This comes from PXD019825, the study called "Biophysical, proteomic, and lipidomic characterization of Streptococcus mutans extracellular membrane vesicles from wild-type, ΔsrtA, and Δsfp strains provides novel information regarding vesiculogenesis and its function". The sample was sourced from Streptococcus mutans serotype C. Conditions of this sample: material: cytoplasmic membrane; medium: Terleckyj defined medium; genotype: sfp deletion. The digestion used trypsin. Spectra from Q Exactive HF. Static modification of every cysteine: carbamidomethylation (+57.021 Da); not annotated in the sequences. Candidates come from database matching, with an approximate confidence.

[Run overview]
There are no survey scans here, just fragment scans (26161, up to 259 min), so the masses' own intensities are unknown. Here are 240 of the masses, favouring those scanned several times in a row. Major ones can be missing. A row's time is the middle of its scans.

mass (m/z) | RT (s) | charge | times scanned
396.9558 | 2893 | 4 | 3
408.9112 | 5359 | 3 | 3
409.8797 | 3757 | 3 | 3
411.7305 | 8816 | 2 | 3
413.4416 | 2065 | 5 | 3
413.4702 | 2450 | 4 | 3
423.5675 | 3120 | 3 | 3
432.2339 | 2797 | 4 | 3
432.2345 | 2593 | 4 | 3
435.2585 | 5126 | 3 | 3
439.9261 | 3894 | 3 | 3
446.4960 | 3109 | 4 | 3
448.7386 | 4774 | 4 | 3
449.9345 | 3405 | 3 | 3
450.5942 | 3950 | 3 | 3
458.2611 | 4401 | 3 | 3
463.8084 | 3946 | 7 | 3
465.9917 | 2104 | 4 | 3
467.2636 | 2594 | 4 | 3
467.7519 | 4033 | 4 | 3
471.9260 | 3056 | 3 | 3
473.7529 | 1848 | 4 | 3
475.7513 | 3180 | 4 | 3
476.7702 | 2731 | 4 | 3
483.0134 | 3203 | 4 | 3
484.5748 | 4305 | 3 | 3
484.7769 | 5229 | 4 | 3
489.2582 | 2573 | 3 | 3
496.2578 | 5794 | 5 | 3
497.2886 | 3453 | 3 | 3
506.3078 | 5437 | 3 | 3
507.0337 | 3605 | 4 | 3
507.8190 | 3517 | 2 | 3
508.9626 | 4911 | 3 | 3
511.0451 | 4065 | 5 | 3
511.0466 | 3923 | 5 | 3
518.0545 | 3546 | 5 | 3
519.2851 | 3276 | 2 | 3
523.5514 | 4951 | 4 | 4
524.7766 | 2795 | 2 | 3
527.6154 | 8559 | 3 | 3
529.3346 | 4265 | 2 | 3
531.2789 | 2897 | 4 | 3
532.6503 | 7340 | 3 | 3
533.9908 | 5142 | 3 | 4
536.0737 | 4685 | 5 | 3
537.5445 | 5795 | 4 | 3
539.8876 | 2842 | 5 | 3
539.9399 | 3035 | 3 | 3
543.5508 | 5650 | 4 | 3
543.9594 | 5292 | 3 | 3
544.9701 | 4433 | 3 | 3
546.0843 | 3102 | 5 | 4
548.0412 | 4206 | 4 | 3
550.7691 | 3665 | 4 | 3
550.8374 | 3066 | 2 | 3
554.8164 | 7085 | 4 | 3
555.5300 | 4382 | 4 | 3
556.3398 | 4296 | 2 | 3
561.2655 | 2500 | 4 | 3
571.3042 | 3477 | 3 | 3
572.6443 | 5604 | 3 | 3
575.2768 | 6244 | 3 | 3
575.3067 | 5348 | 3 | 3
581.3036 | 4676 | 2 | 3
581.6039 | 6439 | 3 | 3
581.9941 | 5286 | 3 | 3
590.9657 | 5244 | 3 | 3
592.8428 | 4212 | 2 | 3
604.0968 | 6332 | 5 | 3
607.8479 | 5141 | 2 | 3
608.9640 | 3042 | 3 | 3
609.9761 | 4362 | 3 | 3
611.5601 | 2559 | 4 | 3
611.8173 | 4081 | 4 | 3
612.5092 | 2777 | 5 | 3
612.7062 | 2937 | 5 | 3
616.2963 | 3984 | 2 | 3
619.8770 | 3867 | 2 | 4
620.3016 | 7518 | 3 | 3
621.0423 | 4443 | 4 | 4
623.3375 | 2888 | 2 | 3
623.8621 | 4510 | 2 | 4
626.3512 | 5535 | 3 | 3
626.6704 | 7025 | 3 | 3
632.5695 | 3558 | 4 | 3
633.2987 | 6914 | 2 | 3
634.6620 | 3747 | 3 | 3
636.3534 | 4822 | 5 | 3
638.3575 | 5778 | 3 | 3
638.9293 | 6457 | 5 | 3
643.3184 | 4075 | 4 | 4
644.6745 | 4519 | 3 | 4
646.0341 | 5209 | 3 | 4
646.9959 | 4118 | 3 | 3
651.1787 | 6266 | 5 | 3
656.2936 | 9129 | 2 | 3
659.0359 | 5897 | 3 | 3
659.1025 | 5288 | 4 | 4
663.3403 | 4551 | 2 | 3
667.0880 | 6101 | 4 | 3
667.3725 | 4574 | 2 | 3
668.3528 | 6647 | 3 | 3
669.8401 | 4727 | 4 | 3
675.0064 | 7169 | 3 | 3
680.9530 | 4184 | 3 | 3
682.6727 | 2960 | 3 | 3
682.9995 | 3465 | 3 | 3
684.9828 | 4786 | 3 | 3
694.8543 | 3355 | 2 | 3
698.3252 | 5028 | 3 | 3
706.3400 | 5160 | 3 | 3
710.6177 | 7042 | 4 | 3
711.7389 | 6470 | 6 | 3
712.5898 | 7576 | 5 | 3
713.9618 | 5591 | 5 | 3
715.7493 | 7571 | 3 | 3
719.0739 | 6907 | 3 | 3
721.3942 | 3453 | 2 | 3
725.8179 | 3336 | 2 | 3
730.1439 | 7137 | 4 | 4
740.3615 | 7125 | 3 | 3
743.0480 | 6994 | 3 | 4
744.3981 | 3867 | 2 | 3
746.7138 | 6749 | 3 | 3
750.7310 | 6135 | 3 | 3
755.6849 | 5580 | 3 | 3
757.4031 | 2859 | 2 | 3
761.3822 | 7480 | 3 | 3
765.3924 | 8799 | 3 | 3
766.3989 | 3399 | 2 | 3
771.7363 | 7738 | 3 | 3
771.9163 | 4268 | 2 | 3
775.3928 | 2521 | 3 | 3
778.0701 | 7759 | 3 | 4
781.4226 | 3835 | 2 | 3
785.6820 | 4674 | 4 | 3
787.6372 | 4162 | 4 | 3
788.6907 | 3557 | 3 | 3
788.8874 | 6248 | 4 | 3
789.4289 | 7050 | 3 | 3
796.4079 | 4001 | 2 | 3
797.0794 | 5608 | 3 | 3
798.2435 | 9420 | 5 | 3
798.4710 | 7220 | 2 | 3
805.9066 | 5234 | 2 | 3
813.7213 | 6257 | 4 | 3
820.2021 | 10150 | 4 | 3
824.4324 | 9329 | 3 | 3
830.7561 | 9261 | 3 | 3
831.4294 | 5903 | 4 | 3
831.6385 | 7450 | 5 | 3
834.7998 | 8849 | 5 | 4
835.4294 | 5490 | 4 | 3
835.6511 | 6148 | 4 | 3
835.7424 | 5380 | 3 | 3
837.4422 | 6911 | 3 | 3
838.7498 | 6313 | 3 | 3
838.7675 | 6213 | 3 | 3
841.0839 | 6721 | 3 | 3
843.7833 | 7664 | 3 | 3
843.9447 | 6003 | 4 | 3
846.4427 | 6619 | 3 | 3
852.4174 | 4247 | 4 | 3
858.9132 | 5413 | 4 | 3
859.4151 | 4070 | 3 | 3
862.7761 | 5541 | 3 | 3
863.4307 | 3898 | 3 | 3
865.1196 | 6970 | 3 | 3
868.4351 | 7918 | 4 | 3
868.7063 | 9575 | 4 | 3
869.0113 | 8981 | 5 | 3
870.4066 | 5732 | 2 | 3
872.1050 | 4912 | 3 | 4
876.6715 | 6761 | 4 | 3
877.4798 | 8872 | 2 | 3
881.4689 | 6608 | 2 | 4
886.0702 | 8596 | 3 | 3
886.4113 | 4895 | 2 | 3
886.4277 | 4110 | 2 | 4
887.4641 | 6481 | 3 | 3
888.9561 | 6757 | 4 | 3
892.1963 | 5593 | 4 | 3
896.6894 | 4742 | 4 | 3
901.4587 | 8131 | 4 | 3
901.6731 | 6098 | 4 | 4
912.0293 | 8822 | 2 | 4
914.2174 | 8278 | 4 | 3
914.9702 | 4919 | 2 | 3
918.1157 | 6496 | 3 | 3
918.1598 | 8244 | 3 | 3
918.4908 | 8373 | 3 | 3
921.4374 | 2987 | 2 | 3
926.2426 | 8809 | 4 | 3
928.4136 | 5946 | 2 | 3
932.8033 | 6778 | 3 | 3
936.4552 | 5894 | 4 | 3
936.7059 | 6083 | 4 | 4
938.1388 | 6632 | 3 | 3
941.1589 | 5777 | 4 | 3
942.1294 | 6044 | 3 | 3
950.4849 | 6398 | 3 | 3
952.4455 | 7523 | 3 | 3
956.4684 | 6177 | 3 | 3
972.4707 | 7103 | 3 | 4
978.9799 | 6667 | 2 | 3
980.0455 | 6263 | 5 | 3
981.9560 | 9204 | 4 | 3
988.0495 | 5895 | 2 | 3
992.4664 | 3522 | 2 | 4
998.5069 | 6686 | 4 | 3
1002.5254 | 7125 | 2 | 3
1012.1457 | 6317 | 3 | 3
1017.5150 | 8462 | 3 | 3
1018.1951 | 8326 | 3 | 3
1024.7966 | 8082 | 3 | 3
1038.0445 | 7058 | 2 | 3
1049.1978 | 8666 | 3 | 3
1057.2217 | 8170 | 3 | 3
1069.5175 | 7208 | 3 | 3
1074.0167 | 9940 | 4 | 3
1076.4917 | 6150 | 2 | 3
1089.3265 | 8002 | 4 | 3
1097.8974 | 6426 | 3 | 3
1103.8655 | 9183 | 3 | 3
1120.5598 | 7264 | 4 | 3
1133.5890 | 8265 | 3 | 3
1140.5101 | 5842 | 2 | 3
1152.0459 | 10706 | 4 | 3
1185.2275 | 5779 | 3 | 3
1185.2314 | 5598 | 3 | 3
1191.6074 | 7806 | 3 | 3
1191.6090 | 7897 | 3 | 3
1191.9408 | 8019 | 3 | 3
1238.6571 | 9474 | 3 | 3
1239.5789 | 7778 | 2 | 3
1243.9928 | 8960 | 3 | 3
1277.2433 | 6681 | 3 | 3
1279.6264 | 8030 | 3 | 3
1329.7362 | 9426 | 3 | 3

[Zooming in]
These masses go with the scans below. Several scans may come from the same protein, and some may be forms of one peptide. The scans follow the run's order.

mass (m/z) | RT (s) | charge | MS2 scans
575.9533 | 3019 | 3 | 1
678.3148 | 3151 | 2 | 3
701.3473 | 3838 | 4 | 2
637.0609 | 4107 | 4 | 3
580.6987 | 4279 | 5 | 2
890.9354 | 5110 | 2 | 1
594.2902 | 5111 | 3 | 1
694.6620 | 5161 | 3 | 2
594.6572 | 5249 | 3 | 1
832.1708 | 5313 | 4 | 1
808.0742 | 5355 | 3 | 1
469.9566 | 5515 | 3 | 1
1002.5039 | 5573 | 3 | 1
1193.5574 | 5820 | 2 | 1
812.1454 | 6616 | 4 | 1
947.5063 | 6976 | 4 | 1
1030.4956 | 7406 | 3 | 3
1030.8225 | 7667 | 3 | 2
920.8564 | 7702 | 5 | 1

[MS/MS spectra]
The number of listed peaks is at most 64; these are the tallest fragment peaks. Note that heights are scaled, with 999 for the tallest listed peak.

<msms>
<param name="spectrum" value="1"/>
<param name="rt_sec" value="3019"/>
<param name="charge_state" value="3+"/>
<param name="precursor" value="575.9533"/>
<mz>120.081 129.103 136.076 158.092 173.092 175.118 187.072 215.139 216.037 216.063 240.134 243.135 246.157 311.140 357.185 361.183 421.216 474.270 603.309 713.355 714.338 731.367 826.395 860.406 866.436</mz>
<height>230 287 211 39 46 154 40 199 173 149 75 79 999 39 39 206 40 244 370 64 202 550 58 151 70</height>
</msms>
Fragment ions: imm F at 120.081, imm Y at 136.076, y1-NH3+ at 158.092, y1+ at 175.118, internal DA at 187.072, a2+ at 215.139, b2+ at 243.135, y2+ at 246.157, internal YF at 311.140, y6-H2O++ at 357.185, y3+ at 361.183, y4+ at 474.270, y5+ at 603.309, y6-H2O+ at 713.355, y6-NH3+ at 714.338, y6+ at 731.367, y7+ at 860.406, b7+ at 866.436
First choice: IEKYFNAEQELDAR (prob. 0.99)

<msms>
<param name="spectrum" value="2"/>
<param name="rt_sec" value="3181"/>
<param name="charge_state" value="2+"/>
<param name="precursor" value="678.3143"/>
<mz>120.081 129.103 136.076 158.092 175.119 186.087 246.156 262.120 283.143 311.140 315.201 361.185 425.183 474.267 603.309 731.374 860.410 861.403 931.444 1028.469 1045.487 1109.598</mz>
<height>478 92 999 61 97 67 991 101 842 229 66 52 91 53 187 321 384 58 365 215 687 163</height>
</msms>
Against scan 1, the neutral mass is about 370.22 Da lighter. The peaks in common include that scan's y1+, y2+, y3+, y4+, y5+, y6+ and y7+.
Fragment ions: imm F at 120.081, imm Y at 136.076, y1-NH3+ at 158.092, y1+ at 175.119, internal NA at 186.087, y2+ at 246.156, internal FN at 262.120, a2+ at 283.143, b2+ at 311.140, y3+ at 361.185, b3+ at 425.183, y4+ at 474.267, y5+ at 603.309, y6+ at 731.374, y7+ at 860.410, y8+ at 931.444, y9-NH3+ at 1028.469, y9+ at 1045.487
First choice: YFNAEQELDAR (prob. 0.99)

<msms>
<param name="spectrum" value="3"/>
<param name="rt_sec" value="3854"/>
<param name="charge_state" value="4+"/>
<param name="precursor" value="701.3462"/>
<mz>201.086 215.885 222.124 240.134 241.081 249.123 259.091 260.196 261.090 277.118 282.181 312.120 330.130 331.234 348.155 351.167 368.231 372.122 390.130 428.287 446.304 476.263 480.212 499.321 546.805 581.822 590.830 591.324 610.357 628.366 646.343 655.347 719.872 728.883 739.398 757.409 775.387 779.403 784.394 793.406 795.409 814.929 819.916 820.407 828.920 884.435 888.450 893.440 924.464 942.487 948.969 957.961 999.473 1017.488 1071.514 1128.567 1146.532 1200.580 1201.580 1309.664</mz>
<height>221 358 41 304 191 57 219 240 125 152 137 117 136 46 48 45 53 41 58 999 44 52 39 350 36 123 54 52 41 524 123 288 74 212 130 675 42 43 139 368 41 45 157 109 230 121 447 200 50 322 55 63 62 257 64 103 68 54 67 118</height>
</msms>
Fragment ions: internal AE at 201.086, b2-H2O+ at 240.134, internal EE-H2O at 241.081, internal FT at 249.123, internal EE at 259.091, y2+ at 260.196, internal EM at 261.090, internal EF at 277.118, internal PAI at 282.181, internal EAE-H2O at 312.120, internal EAE at 330.130, y3+ at 331.234, internal AEF at 348.155, b3-H2O+ at 368.231, internal EEM-H2O at 372.122, internal EEM at 390.130, y4+ at 428.287, internal PAAHV at 476.263, y5+ at 499.321, b11-H2O++ at 581.822, b11++ at 590.830, y6-H2O+ at 610.357, y6+ at 628.366, b12-H2O++ at 646.343, b12++ at 655.347, b13-H2O++ at 719.872, b13++ at 728.883, y7-H2O+ at 739.398, y7+ at 757.409, b14-H2O++ at 784.394, b14++ at 793.406, b15-H2O++ at 819.916, b15-NH3++ at 820.407, b15++ at 828.920, b16-H2O++ at 884.435, y8+ at 888.450, b16++ at 893.440, b17-H2O++ at 948.969, b17++ at 957.961, y9-H2O+ at 999.473, y9+ at 1017.488, y10+ at 1146.532
First choice: EKKPAAHVFTAEFEAEEMEEAPAIK (prob. 0.99)

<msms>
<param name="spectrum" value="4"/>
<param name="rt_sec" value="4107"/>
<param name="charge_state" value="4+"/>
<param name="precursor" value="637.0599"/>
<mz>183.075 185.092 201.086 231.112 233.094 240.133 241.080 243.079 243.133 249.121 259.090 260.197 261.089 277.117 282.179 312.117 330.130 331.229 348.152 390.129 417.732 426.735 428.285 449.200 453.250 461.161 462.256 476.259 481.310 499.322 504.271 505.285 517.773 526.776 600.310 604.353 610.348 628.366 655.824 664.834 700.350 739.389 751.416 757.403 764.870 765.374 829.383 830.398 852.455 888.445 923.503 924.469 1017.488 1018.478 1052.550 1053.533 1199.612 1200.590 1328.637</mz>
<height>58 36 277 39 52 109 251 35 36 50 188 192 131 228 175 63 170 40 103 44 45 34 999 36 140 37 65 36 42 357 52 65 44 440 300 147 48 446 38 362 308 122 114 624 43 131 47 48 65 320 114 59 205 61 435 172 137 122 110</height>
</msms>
Compared with scan 3, the neutral mass is about 257.15 Da lighter. Shared peaks include that scan's y2+, y3+, y4+, y5+, y6+, y7+, y8+ and y9+. Shifted by that mass, divided by the ion's charge: scan 3's b11++ to 462.256 (b9++ here), b12++ to 526.776 (b10++ here), b13++ to 600.310 (b11++ here), b14++ to 664.834 (b12++ here), b15++ to 700.350 (b13++ here).
Fragment ions: internal AE-H2O at 183.075, internal AE at 201.086, internal FT-H2O at 231.112, internal EM-CO at 233.094, internal PAA at 240.133, internal EE-H2O at 241.080, internal EM-H2O at 243.079, internal FT at 249.121, internal EE at 259.090, y2+ at 260.197, internal EM at 261.089, internal EF at 277.117, internal PAI at 282.179, internal EAE-H2O at 312.117, internal EAE at 330.130, y3+ at 331.229, internal AEF at 348.152, internal EEM at 390.129, b8-H2O++ at 417.732, b8++ at 426.735, y4+ at 428.285, internal FTAE at 449.200, b9-H2O++ at 453.250, b9++ at 462.256, internal PAAHV at 476.259, y5+ at 499.322, b5+ at 505.285, b10-H2O++ at 517.773, b10++ at 526.776, b11++ at 600.310, b6+ at 604.353, y6-H2O+ at 610.348, y6+ at 628.366, b12-H2O++ at 655.824, b12++ at 664.834, b13++ at 700.350, y7-H2O+ at 739.389, b7+ at 751.416, y7+ at 757.403, b14++ at 764.870, y8+ at 888.445, b9+ at 923.503, y9+ at 1017.488, b10+ at 1052.550, b11+ at 1199.612
First choice: KPAAHVFTAEFEAEEMEEAPAIK (prob. 0.99)

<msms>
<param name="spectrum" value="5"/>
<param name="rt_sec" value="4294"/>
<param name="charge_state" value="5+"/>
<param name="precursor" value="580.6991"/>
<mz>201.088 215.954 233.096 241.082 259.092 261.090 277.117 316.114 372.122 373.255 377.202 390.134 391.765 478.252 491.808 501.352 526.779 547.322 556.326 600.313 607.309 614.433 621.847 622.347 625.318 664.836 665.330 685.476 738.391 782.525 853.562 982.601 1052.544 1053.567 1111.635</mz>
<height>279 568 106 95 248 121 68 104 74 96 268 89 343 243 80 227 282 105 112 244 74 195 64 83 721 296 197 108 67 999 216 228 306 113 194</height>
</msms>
Compared with scan 4, the neutral mass is about 354.25 Da heavier. Shared peaks include scan 4's b10+, b10++, b11++ and b12++. Moved by the same mass: scan 4's y2+ to 614.433 (y5+ here), y3+ to 685.476 (y6+ here), y4+ to 782.525 (y7+ here), y5+ to 853.562 (y8+ here), y6+ to 982.601 (y9+ here).
Fragment ions: internal AE at 201.088, internal EM-CO at 233.096, internal EE-H2O at 241.082, internal EE at 259.092, internal EM at 261.090, internal EF at 277.117, internal EEM-H2O at 372.122, y3+ at 373.255, internal EEM at 390.134, y7++ at 391.765, y9++ at 491.808, y4+ at 501.352, b10++ at 526.779, y10-H2O++ at 547.322, y10++ at 556.326, b11++ at 600.313, y5+ at 614.433, y11++ at 621.847, y11++ iso1 at 622.347, b12++ at 664.836, y6+ at 685.476, y7+ at 782.525, y8+ at 853.562, y9+ at 982.601, b10+ at 1052.544, y10+ at 1111.635
First choice: KPAAHVFTAEFEAEEMEEAPAIKVVR (prob. 0.90)

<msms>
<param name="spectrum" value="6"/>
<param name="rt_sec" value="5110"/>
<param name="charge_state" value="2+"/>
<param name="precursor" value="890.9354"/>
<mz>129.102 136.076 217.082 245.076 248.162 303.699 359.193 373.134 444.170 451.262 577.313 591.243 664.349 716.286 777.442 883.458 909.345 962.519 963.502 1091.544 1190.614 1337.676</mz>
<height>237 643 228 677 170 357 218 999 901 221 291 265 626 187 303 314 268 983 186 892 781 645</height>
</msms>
Fragment ions: y1-H2O+ at 129.102, a2+ at 217.082, b2+ at 245.076, y2+ at 248.162, y3-H2O+ at 359.193, b3+ at 373.134, b4+ at 444.170, y5+ at 577.313, b5+ at 591.243, y6+ at 664.349, y7+ at 777.442, y9+ at 962.519, y10+ at 1091.544, y11+ at 1190.614, y12+ at 1337.676
First choice: DEQAFVEGQISSIETK (prob. 0.99)

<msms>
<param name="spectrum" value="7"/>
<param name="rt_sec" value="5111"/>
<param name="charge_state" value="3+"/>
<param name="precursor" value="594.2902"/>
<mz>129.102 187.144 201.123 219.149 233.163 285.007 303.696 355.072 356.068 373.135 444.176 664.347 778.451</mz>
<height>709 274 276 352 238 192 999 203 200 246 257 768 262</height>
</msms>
Same neutral mass as scan 6, at another charge and at about the same time. The peaks in common include scan 6's b3+, b4+ and y6+.
Fragment ions: y1-H2O+ at 129.102, b3+ at 373.135, b4+ at 444.176, y6+ at 664.347
First choice: DEQAFVEGQISSIETK (prob. 0.60)

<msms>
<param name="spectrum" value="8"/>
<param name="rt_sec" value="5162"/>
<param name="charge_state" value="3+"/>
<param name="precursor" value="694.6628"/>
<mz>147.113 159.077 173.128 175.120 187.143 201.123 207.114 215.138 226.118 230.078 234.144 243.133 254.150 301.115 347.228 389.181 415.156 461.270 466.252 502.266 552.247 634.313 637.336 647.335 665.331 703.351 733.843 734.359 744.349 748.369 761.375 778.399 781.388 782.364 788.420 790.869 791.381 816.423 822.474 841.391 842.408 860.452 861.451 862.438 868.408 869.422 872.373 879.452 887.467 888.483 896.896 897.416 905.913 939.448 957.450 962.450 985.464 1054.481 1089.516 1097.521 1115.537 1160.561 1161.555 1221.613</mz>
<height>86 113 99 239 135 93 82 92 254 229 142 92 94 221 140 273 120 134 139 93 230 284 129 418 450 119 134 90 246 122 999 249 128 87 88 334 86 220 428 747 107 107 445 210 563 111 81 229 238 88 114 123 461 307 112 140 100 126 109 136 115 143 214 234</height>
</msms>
Fragment ions: nothing assigned
First choice: unassigned
Seems to contain ions of: LPQYYLTLNDVNGENISK (3+, m/z 694.36): y1+ at 147.113, y2+ at 234.144, y3+ at 347.228, y4+ at 461.270, b4+ at 502.266, y6+ at 647.335, b5+ at 665.331, y7+ at 761.375, y8+ at 860.452, y10+ at 1089.516, b10+ at 1221.613

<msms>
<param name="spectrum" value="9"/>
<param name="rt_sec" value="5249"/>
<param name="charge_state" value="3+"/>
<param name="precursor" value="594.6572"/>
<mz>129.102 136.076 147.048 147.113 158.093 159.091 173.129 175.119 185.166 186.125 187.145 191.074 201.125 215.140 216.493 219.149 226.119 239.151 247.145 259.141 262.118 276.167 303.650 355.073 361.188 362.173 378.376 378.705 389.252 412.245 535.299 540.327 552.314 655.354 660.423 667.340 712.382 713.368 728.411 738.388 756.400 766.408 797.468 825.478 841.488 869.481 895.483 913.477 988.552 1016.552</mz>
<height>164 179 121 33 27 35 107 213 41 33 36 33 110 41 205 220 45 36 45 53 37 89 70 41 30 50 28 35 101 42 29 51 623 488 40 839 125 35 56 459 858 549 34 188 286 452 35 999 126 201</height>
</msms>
Fragment ions: imm Y at 136.076, y1-NH3+ at 158.093, y1+ at 175.119, y3-H2O++ at 186.125, internal TI-CO at 187.145, internal TI at 215.140, internal FV-CO at 219.149, b2-NH3+ at 239.151, internal FV at 247.145, y2-NH3+ at 259.141, y2+ at 276.167, internal FVD at 362.173, b7++ at 378.705, y3+ at 389.252, b5+ at 540.327, y4+ at 552.314, b6+ at 655.354, y5+ at 667.340, b7-H2O+ at 738.388, b7+ at 756.400, y6+ at 766.408, a8+ at 841.488, b8+ at 869.481, y7+ at 913.477, a9+ at 988.552, b9+ at 1016.552
First choice: VRVNADTIFVDYLTR (prob. 0.99)

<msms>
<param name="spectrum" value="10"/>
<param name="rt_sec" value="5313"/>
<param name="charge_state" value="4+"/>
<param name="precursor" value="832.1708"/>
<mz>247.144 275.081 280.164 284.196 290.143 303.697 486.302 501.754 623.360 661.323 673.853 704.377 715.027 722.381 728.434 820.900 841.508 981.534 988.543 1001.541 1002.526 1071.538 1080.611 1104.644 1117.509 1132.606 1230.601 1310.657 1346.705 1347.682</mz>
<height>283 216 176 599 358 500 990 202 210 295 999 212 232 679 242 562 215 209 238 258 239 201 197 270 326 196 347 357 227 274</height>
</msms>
Fragment ions: internal GII at 284.196, y2+ at 290.143, y8++ at 501.754, y5+ at 661.323, b6-H2O+ at 704.377, b6+ at 722.381, b9-H2O+ at 1001.541, b9-NH3+ at 1002.526, y9+ at 1117.509, y10+ at 1230.601
First choice: YRLTSTPLSLCNYVQQGIIDNNIKQDDR isolated at M+1 (prob. 0.50); alternatively YRLTSTPLSLCN(+0.98)YVQQGIIDNNIKQDDR (prob. 0.05)
Deamidation and a 13C precursor both add about 1 Da.

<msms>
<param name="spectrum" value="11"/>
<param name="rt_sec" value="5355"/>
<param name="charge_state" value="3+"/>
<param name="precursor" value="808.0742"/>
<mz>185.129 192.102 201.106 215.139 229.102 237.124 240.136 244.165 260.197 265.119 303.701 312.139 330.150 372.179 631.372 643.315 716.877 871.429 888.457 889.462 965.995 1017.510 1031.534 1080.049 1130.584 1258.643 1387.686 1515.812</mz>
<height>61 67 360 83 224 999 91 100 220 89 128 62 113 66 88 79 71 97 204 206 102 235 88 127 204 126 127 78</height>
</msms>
Fragment ions: internal LA at 185.129, internal PM-CO at 201.106, internal TL at 215.139, internal PM at 229.102, a2+ at 237.124, y2+ at 260.197, b2+ at 265.119, internal PMT-H2O at 312.139, internal PMT at 330.150, internal ELE at 372.179, y5+ at 631.372, internal PMTLAE at 643.315, y7-NH3+ at 871.429, y7+ at 888.457, y7+ iso1 at 889.462, y8+ at 1017.510, y9+ at 1130.584, y10+ at 1258.643, y11+ at 1387.686, y12+ at 1515.812
First choice: TYPMTLAEKEQLEQELEELK (prob. 0.90)

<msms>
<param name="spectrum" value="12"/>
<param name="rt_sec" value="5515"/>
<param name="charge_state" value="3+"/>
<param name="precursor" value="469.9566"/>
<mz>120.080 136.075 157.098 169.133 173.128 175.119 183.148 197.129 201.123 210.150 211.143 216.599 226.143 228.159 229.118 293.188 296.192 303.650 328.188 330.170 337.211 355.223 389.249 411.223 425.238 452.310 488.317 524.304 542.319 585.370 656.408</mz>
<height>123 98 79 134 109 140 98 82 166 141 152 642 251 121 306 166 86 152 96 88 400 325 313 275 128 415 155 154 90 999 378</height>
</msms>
Fragment ions: internal PV-CO at 169.133, y1+ at 175.119, internal IP-CO at 183.148, internal PV at 197.129, a2+ at 201.123, internal IP at 211.143, b2+ at 229.118, y5++ at 293.188, b3+ at 328.188, y3+ at 389.249, b4-H2O+ at 411.223, y4+ at 488.317, b5-H2O+ at 524.304, b5+ at 542.319, y5+ at 585.370, y6+ at 656.408
First choice: VEVTIPLAPVTLR (prob. 0.99)

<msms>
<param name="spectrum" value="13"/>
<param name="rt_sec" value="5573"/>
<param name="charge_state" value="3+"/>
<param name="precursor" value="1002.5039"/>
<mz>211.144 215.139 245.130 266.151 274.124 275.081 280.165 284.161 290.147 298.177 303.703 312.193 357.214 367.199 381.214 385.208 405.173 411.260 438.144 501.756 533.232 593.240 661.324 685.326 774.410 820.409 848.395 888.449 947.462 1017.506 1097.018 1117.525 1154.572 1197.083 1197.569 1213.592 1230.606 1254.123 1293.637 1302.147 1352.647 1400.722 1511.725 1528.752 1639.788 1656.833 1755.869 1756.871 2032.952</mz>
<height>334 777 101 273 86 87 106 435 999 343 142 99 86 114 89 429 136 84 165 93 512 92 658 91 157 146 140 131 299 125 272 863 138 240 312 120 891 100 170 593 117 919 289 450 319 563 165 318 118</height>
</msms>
Fragment ions: internal PL at 211.144, b2+ at 215.139, internal LC at 274.124, internal CN at 275.081, internal PLS-H2O at 280.165, b3-H2O+ at 284.161, y2+ at 290.147, internal PLS at 298.177, internal TPL at 312.193, b4-H2O+ at 385.208, y3+ at 405.173, internal PLSL at 411.260, internal CNY at 438.144, y8++ at 501.756, y4+ at 533.232, y5+ at 661.324, y6+ at 774.410, y14-NH3++ at 820.409, y7+ at 888.449, y18++ at 1097.018, y9+ at 1117.525, y20++ at 1197.083, y10-NH3+ at 1213.592, y10+ at 1230.606, y22-NH3++ at 1293.637, y22++ at 1302.147, y12+ at 1400.722, y13-NH3+ at 1511.725, y13+ at 1528.752, y14-NH3+ at 1639.788, y14+ at 1656.833, y15+ at 1755.869, y15+ iso1 at 1756.871
First choice: LTSTPLSLCNYVQQGIIDNNIKQDDR (prob. 0.99)

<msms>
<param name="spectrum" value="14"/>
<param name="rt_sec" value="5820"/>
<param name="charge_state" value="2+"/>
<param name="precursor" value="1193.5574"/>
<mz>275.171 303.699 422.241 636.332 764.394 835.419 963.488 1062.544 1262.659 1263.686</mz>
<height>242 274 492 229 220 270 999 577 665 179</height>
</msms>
Fragment ions: y3+ at 275.171, y4+ at 422.241, y6+ at 636.332, y8+ at 764.394, y9+ at 835.419, y11+ at 963.488, y12+ at 1062.544, y14+ at 1262.659
First choice: EVGTNDEDTYSIVGAAGADVFAGK (prob. 0.90)

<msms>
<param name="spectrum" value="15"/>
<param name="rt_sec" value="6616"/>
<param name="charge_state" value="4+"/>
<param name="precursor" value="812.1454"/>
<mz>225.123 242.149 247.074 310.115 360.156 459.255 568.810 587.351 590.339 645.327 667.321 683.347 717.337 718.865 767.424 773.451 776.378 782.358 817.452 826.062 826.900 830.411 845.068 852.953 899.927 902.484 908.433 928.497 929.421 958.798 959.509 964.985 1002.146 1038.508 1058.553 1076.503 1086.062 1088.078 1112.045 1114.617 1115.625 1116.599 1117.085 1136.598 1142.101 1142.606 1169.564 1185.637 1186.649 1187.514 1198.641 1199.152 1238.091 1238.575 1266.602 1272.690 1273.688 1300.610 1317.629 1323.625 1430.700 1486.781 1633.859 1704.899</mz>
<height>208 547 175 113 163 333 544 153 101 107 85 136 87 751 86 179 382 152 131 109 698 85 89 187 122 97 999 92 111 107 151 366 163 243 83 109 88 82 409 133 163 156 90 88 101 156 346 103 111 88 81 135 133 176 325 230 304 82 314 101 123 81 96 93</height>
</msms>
Fragment ions: b2-NH3+ at 225.123, b2+ at 242.149, internal MD at 247.074, internal GHD at 310.115, internal MDL at 360.156, y9++ at 568.810, y4-NH3+ at 590.339, y11++ at 683.347, y12++ at 718.865, y13++ at 776.378, y14++ at 826.900, y15-NH3++ at 899.927, y15++ at 908.433, y16++ at 964.985, y25+++ at 1002.146, y17++ at 1038.508, y18++ at 1112.045, y19++ at 1169.564, y20++ at 1238.091, y21++ at 1266.602, b11-NH3+ at 1300.610, b11+ at 1317.629, b12+ at 1430.700
First choice: LQMDLLGHDFFIYTDANDNTTNVLYRR (prob. 0.99)

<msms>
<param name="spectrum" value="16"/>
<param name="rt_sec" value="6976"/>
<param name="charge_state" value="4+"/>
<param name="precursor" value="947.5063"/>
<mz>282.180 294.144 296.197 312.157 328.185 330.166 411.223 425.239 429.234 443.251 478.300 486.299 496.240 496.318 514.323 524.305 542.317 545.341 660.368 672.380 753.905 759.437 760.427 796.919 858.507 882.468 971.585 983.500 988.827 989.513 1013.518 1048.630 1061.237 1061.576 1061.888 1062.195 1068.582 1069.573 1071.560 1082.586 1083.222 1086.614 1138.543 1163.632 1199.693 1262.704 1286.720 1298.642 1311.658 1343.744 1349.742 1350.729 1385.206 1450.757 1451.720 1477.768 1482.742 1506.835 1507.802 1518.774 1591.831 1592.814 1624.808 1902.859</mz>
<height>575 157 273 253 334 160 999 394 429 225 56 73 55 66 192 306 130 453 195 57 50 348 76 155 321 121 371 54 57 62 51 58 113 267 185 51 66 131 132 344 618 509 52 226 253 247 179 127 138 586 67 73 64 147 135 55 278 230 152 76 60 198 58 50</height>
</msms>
Relative to scan 12, the neutral mass is about 2379.15 Da heavier. The peaks in common include scan 12's b3+ and b5+. Shifted by that mass, divided by the ion's charge: scan 12's y5++ to 1482.742 (y26++ here).
Fragment ions: internal PLA at 282.180, internal EVT-H2O at 312.157, b3+ at 328.185, internal EVT at 330.166, b4-H2O+ at 411.223, b4+ at 429.234, internal EVTI at 443.251, internal PLAPV at 478.300, y8++ at 486.299, a5+ at 514.323, b5-H2O+ at 524.305, b5+ at 542.317, y4+ at 545.341, y5+ at 660.368, y12++ at 672.380, y13++ at 753.905, y6+ at 759.437, y7+ at 858.507, y8+ at 971.585, y17-H2O++ at 983.500, y26+++ at 988.827, y9-NH3+ at 1069.573, y9+ at 1086.614, y10+ at 1199.693, y11+ at 1286.720, y12+ at 1343.744, y26-CH4SO++ at 1450.757, y26++ at 1482.742, y13+ at 1506.835
First choice: VEVTIPLAPVTLRAEDVSQDM(+15.99)YGSIDLVVDKIER (prob. 0.90)

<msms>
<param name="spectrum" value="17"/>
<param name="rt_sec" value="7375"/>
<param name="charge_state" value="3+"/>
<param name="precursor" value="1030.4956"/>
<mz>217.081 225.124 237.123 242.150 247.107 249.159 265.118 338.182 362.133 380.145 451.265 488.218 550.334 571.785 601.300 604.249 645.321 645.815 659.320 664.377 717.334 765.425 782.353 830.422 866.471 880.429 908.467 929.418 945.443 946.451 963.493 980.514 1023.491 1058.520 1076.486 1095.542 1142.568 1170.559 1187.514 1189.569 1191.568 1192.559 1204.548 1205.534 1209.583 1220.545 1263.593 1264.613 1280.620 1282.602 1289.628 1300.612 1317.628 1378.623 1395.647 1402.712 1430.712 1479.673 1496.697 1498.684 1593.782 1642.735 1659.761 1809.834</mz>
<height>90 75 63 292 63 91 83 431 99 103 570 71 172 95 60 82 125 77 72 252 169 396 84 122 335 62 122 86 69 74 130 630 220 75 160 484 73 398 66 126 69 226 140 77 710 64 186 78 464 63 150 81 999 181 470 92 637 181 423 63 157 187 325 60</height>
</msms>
Compared with scan 15, this peptide measures about 156.09 Da lighter. Shared peaks include that scan's b2+, b11+ and b12+.
Fragment ions: internal TD at 217.081, b2-NH3+ at 225.124, internal YT-CO at 237.123, b2+ at 242.150, internal YT-H2O at 247.107, internal YT at 265.118, y2+ at 338.182, internal YTD-H2O at 362.133, internal YTD at 380.145, y3+ at 451.265, b4+ at 488.218, y4+ at 550.334, b5+ at 601.300, b11++ at 659.320, y5+ at 664.377, y6+ at 765.425, y7+ at 866.471, b8+ at 908.467, y8-NH3+ at 963.493, y8+ at 980.514, b9+ at 1023.491, y9+ at 1095.542, a10+ at 1142.568, b10+ at 1170.559, y10-H2O+ at 1191.568, y10-NH3+ at 1192.559, b21-H2O++ at 1204.548, y10+ at 1209.583, y11-NH3+ at 1263.593, y11+ at 1280.620, a11+ at 1289.628, b11-NH3+ at 1300.612, b11+ at 1317.628, y12-NH3+ at 1378.623, y12+ at 1395.647, a12+ at 1402.712, b12+ at 1430.712, y13-NH3+ at 1479.673, y13+ at 1496.697, b13+ at 1593.782, y14-NH3+ at 1642.735, y14+ at 1659.761, b15+ at 1809.834
First choice: LQMDLLGHDFFIYTDANDNTTNVLYR (prob. 0.99)

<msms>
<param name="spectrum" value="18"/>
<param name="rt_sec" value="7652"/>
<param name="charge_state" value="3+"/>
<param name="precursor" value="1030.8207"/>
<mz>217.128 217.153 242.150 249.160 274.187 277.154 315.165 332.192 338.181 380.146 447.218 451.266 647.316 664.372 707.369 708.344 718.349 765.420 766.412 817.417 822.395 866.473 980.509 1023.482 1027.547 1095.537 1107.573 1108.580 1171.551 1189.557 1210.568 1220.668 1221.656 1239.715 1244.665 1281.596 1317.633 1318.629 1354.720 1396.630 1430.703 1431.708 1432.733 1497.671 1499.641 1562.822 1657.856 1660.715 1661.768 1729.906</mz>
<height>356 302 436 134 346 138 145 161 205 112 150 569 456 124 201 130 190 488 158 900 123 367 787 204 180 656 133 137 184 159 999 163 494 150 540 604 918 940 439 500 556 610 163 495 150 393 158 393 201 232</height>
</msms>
Relative to scan 17, this peptide measures about 0.98 Da heavier. Recurring here: scan 17's b12+, y2+, y3+, y5+, y6+, y7+, y8+ and y9+. Moved by the same mass: scan 17's y10+ to 1210.568, y11+ to 1281.596, y12+ to 1396.630, y13+ to 1497.671, y14+ to 1660.715.
Fragment ions: b2+ at 242.150, internal IY-CO at 249.160, internal IY at 277.154, internal TNV at 315.165, y2+ at 338.181, internal YTD at 380.146, y3+ at 451.266, y5+ at 664.372, y6+ at 765.420, y7+ at 866.473, y8+ at 980.509, b9+ at 1023.482, y9+ at 1095.537, y10+ at 1210.568, y11+ at 1281.596, b11+ at 1317.633, b11+ iso1 at 1318.629, y12+ at 1396.630, b12+ at 1430.703, b12+ iso1 at 1431.708, y13+ at 1497.671, y14+ at 1660.715
First choice: LQMDLLGHDFFIYTDAN(+0.98)DNTTNVLYR (prob. 0.99)

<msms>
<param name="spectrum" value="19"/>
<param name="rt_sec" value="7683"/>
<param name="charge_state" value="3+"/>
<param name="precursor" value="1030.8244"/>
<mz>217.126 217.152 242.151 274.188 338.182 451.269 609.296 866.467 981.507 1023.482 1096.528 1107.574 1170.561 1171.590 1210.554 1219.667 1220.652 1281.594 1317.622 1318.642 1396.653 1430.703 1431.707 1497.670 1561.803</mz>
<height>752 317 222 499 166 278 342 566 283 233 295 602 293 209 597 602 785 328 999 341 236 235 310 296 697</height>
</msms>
The same precursor as scan 18. A modification may sit on another residue here, which would move the fragments between the two sites. The peaks in common include that scan's b12+, y2+, y3+, y7+, y10+, y11+, y12+ and y13+.
Fragment ions: b2+ at 242.151, y2+ at 338.182, y3+ at 451.269, y7+ at 866.467, y8+ at 981.507, b9+ at 1023.482, y9+ at 1096.528, b10+ at 1170.561, y10+ at 1210.554, y11+ at 1281.594, b11+ at 1317.622, y12+ at 1396.653, b12+ at 1430.703, b12+ iso1 at 1431.707, y13+ at 1497.670
First choice: LQMDLLGHDFFIYTDANDN(+0.98)TTNVLYR (prob. 0.95)

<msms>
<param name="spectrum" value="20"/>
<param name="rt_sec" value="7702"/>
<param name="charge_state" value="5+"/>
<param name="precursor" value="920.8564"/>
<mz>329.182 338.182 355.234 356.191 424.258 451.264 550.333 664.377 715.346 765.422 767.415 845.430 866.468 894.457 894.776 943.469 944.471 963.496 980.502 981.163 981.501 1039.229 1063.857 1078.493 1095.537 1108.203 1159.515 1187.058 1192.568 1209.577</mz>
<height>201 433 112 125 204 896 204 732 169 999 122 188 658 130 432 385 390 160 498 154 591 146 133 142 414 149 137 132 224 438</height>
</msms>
Relative to scan 17, this peptide measures about 1510.78 Da heavier. Recurring here: that scan's y3+, y4+, y5+, y6+, y7+, y8+, y9+ and y10+.
Fragment ions: b3+ at 329.182, y2+ at 338.182, b4-H2O+ at 424.258, y3+ at 451.264, y4+ at 550.333, y5+ at 664.377, y6+ at 765.422, b22+++ at 845.430, y7+ at 866.468, b23+++ at 894.457, b24+++ at 943.469, y8-NH3+ at 963.496, y8+ at 980.502, b25+++ at 981.163, y8+ iso1 at 981.501, y9+ at 1095.537, y10-NH3+ at 1192.568, y10+ at 1209.577
First choice: NITLKPMDIEEARLQMDLLGHDFFIYTDANDNTTNVLYR (prob. 0.90)

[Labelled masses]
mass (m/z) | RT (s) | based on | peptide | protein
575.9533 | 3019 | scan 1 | IEKYFNAEQELDAR | raiA
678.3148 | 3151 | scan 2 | YFNAEQELDAR | raiA
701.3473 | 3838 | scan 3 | EKKPAAHVFTAEFEAEEMEEAPAIK | raiA
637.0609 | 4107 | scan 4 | KPAAHVFTAEFEAEEMEEAPAIK | raiA
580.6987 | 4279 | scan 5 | KPAAHVFTAEFEAEEMEEAPAIKVVR | raiA
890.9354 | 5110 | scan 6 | DEQAFVEGQISSIETK | greA
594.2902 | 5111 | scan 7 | DEQAFVEGQISSIETK (uncertain) | greA, if the peptide is right
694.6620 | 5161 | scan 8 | unknown | -
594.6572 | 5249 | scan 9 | VRVNADTIFVDYLTR | Phosphoesterase (A0AAX1K2M1)
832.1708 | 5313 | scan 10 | YRLTSTPLSLCNYVQQGIIDNNIKQDDR isolated at M+1 (uncertain) | VTC domain-containing protein (Q8DS84), if the peptide is right
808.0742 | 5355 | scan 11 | TYPMTLAEKEQLEQELEELK | greA
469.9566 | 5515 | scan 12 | VEVTIPLAPVTLR | raiA
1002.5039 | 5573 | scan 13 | LTSTPLSLCNYVQQGIIDNNIKQDDR | VTC domain-containing protein (Q8DS84)
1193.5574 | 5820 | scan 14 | EVGTNDEDTYSIVGAAGADVFAGK | greA
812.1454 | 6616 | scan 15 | LQMDLLGHDFFIYTDANDNTTNVLYRR | raiA
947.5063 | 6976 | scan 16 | VEVTIPLAPVTLRAEDVSQDM(+15.99)YGSIDLVVDKIER | raiA
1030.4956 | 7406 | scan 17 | LQMDLLGHDFFIYTDANDNTTNVLYR | raiA
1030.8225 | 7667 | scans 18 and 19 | LQMDLLGHDFFIYTDAN(+0.98)DNTTNVLYR | raiA
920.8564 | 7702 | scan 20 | NITLKPMDIEEARLQMDLLGHDFFIYTDANDNTTNVLYR | raiA

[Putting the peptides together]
- Scans 1, 2, 3, 4, 5, 12, 15, 16, 17, 18, 19 and 20: 10 peptides of Ribosome hibernation promoting factor (raiA, A0AAX1K1E3). These scans cover residues 28-41, 54-87, 102-129 and 132-171 of its 182 residues.
- Scans 6, 11 and 14: 3 peptides of Transcription elongation factor GreA (greA, Q8DSP7). These scans cover residues 5-24, 55-70 and 97-120 of its 160 residues. Scan 7 may belong here too.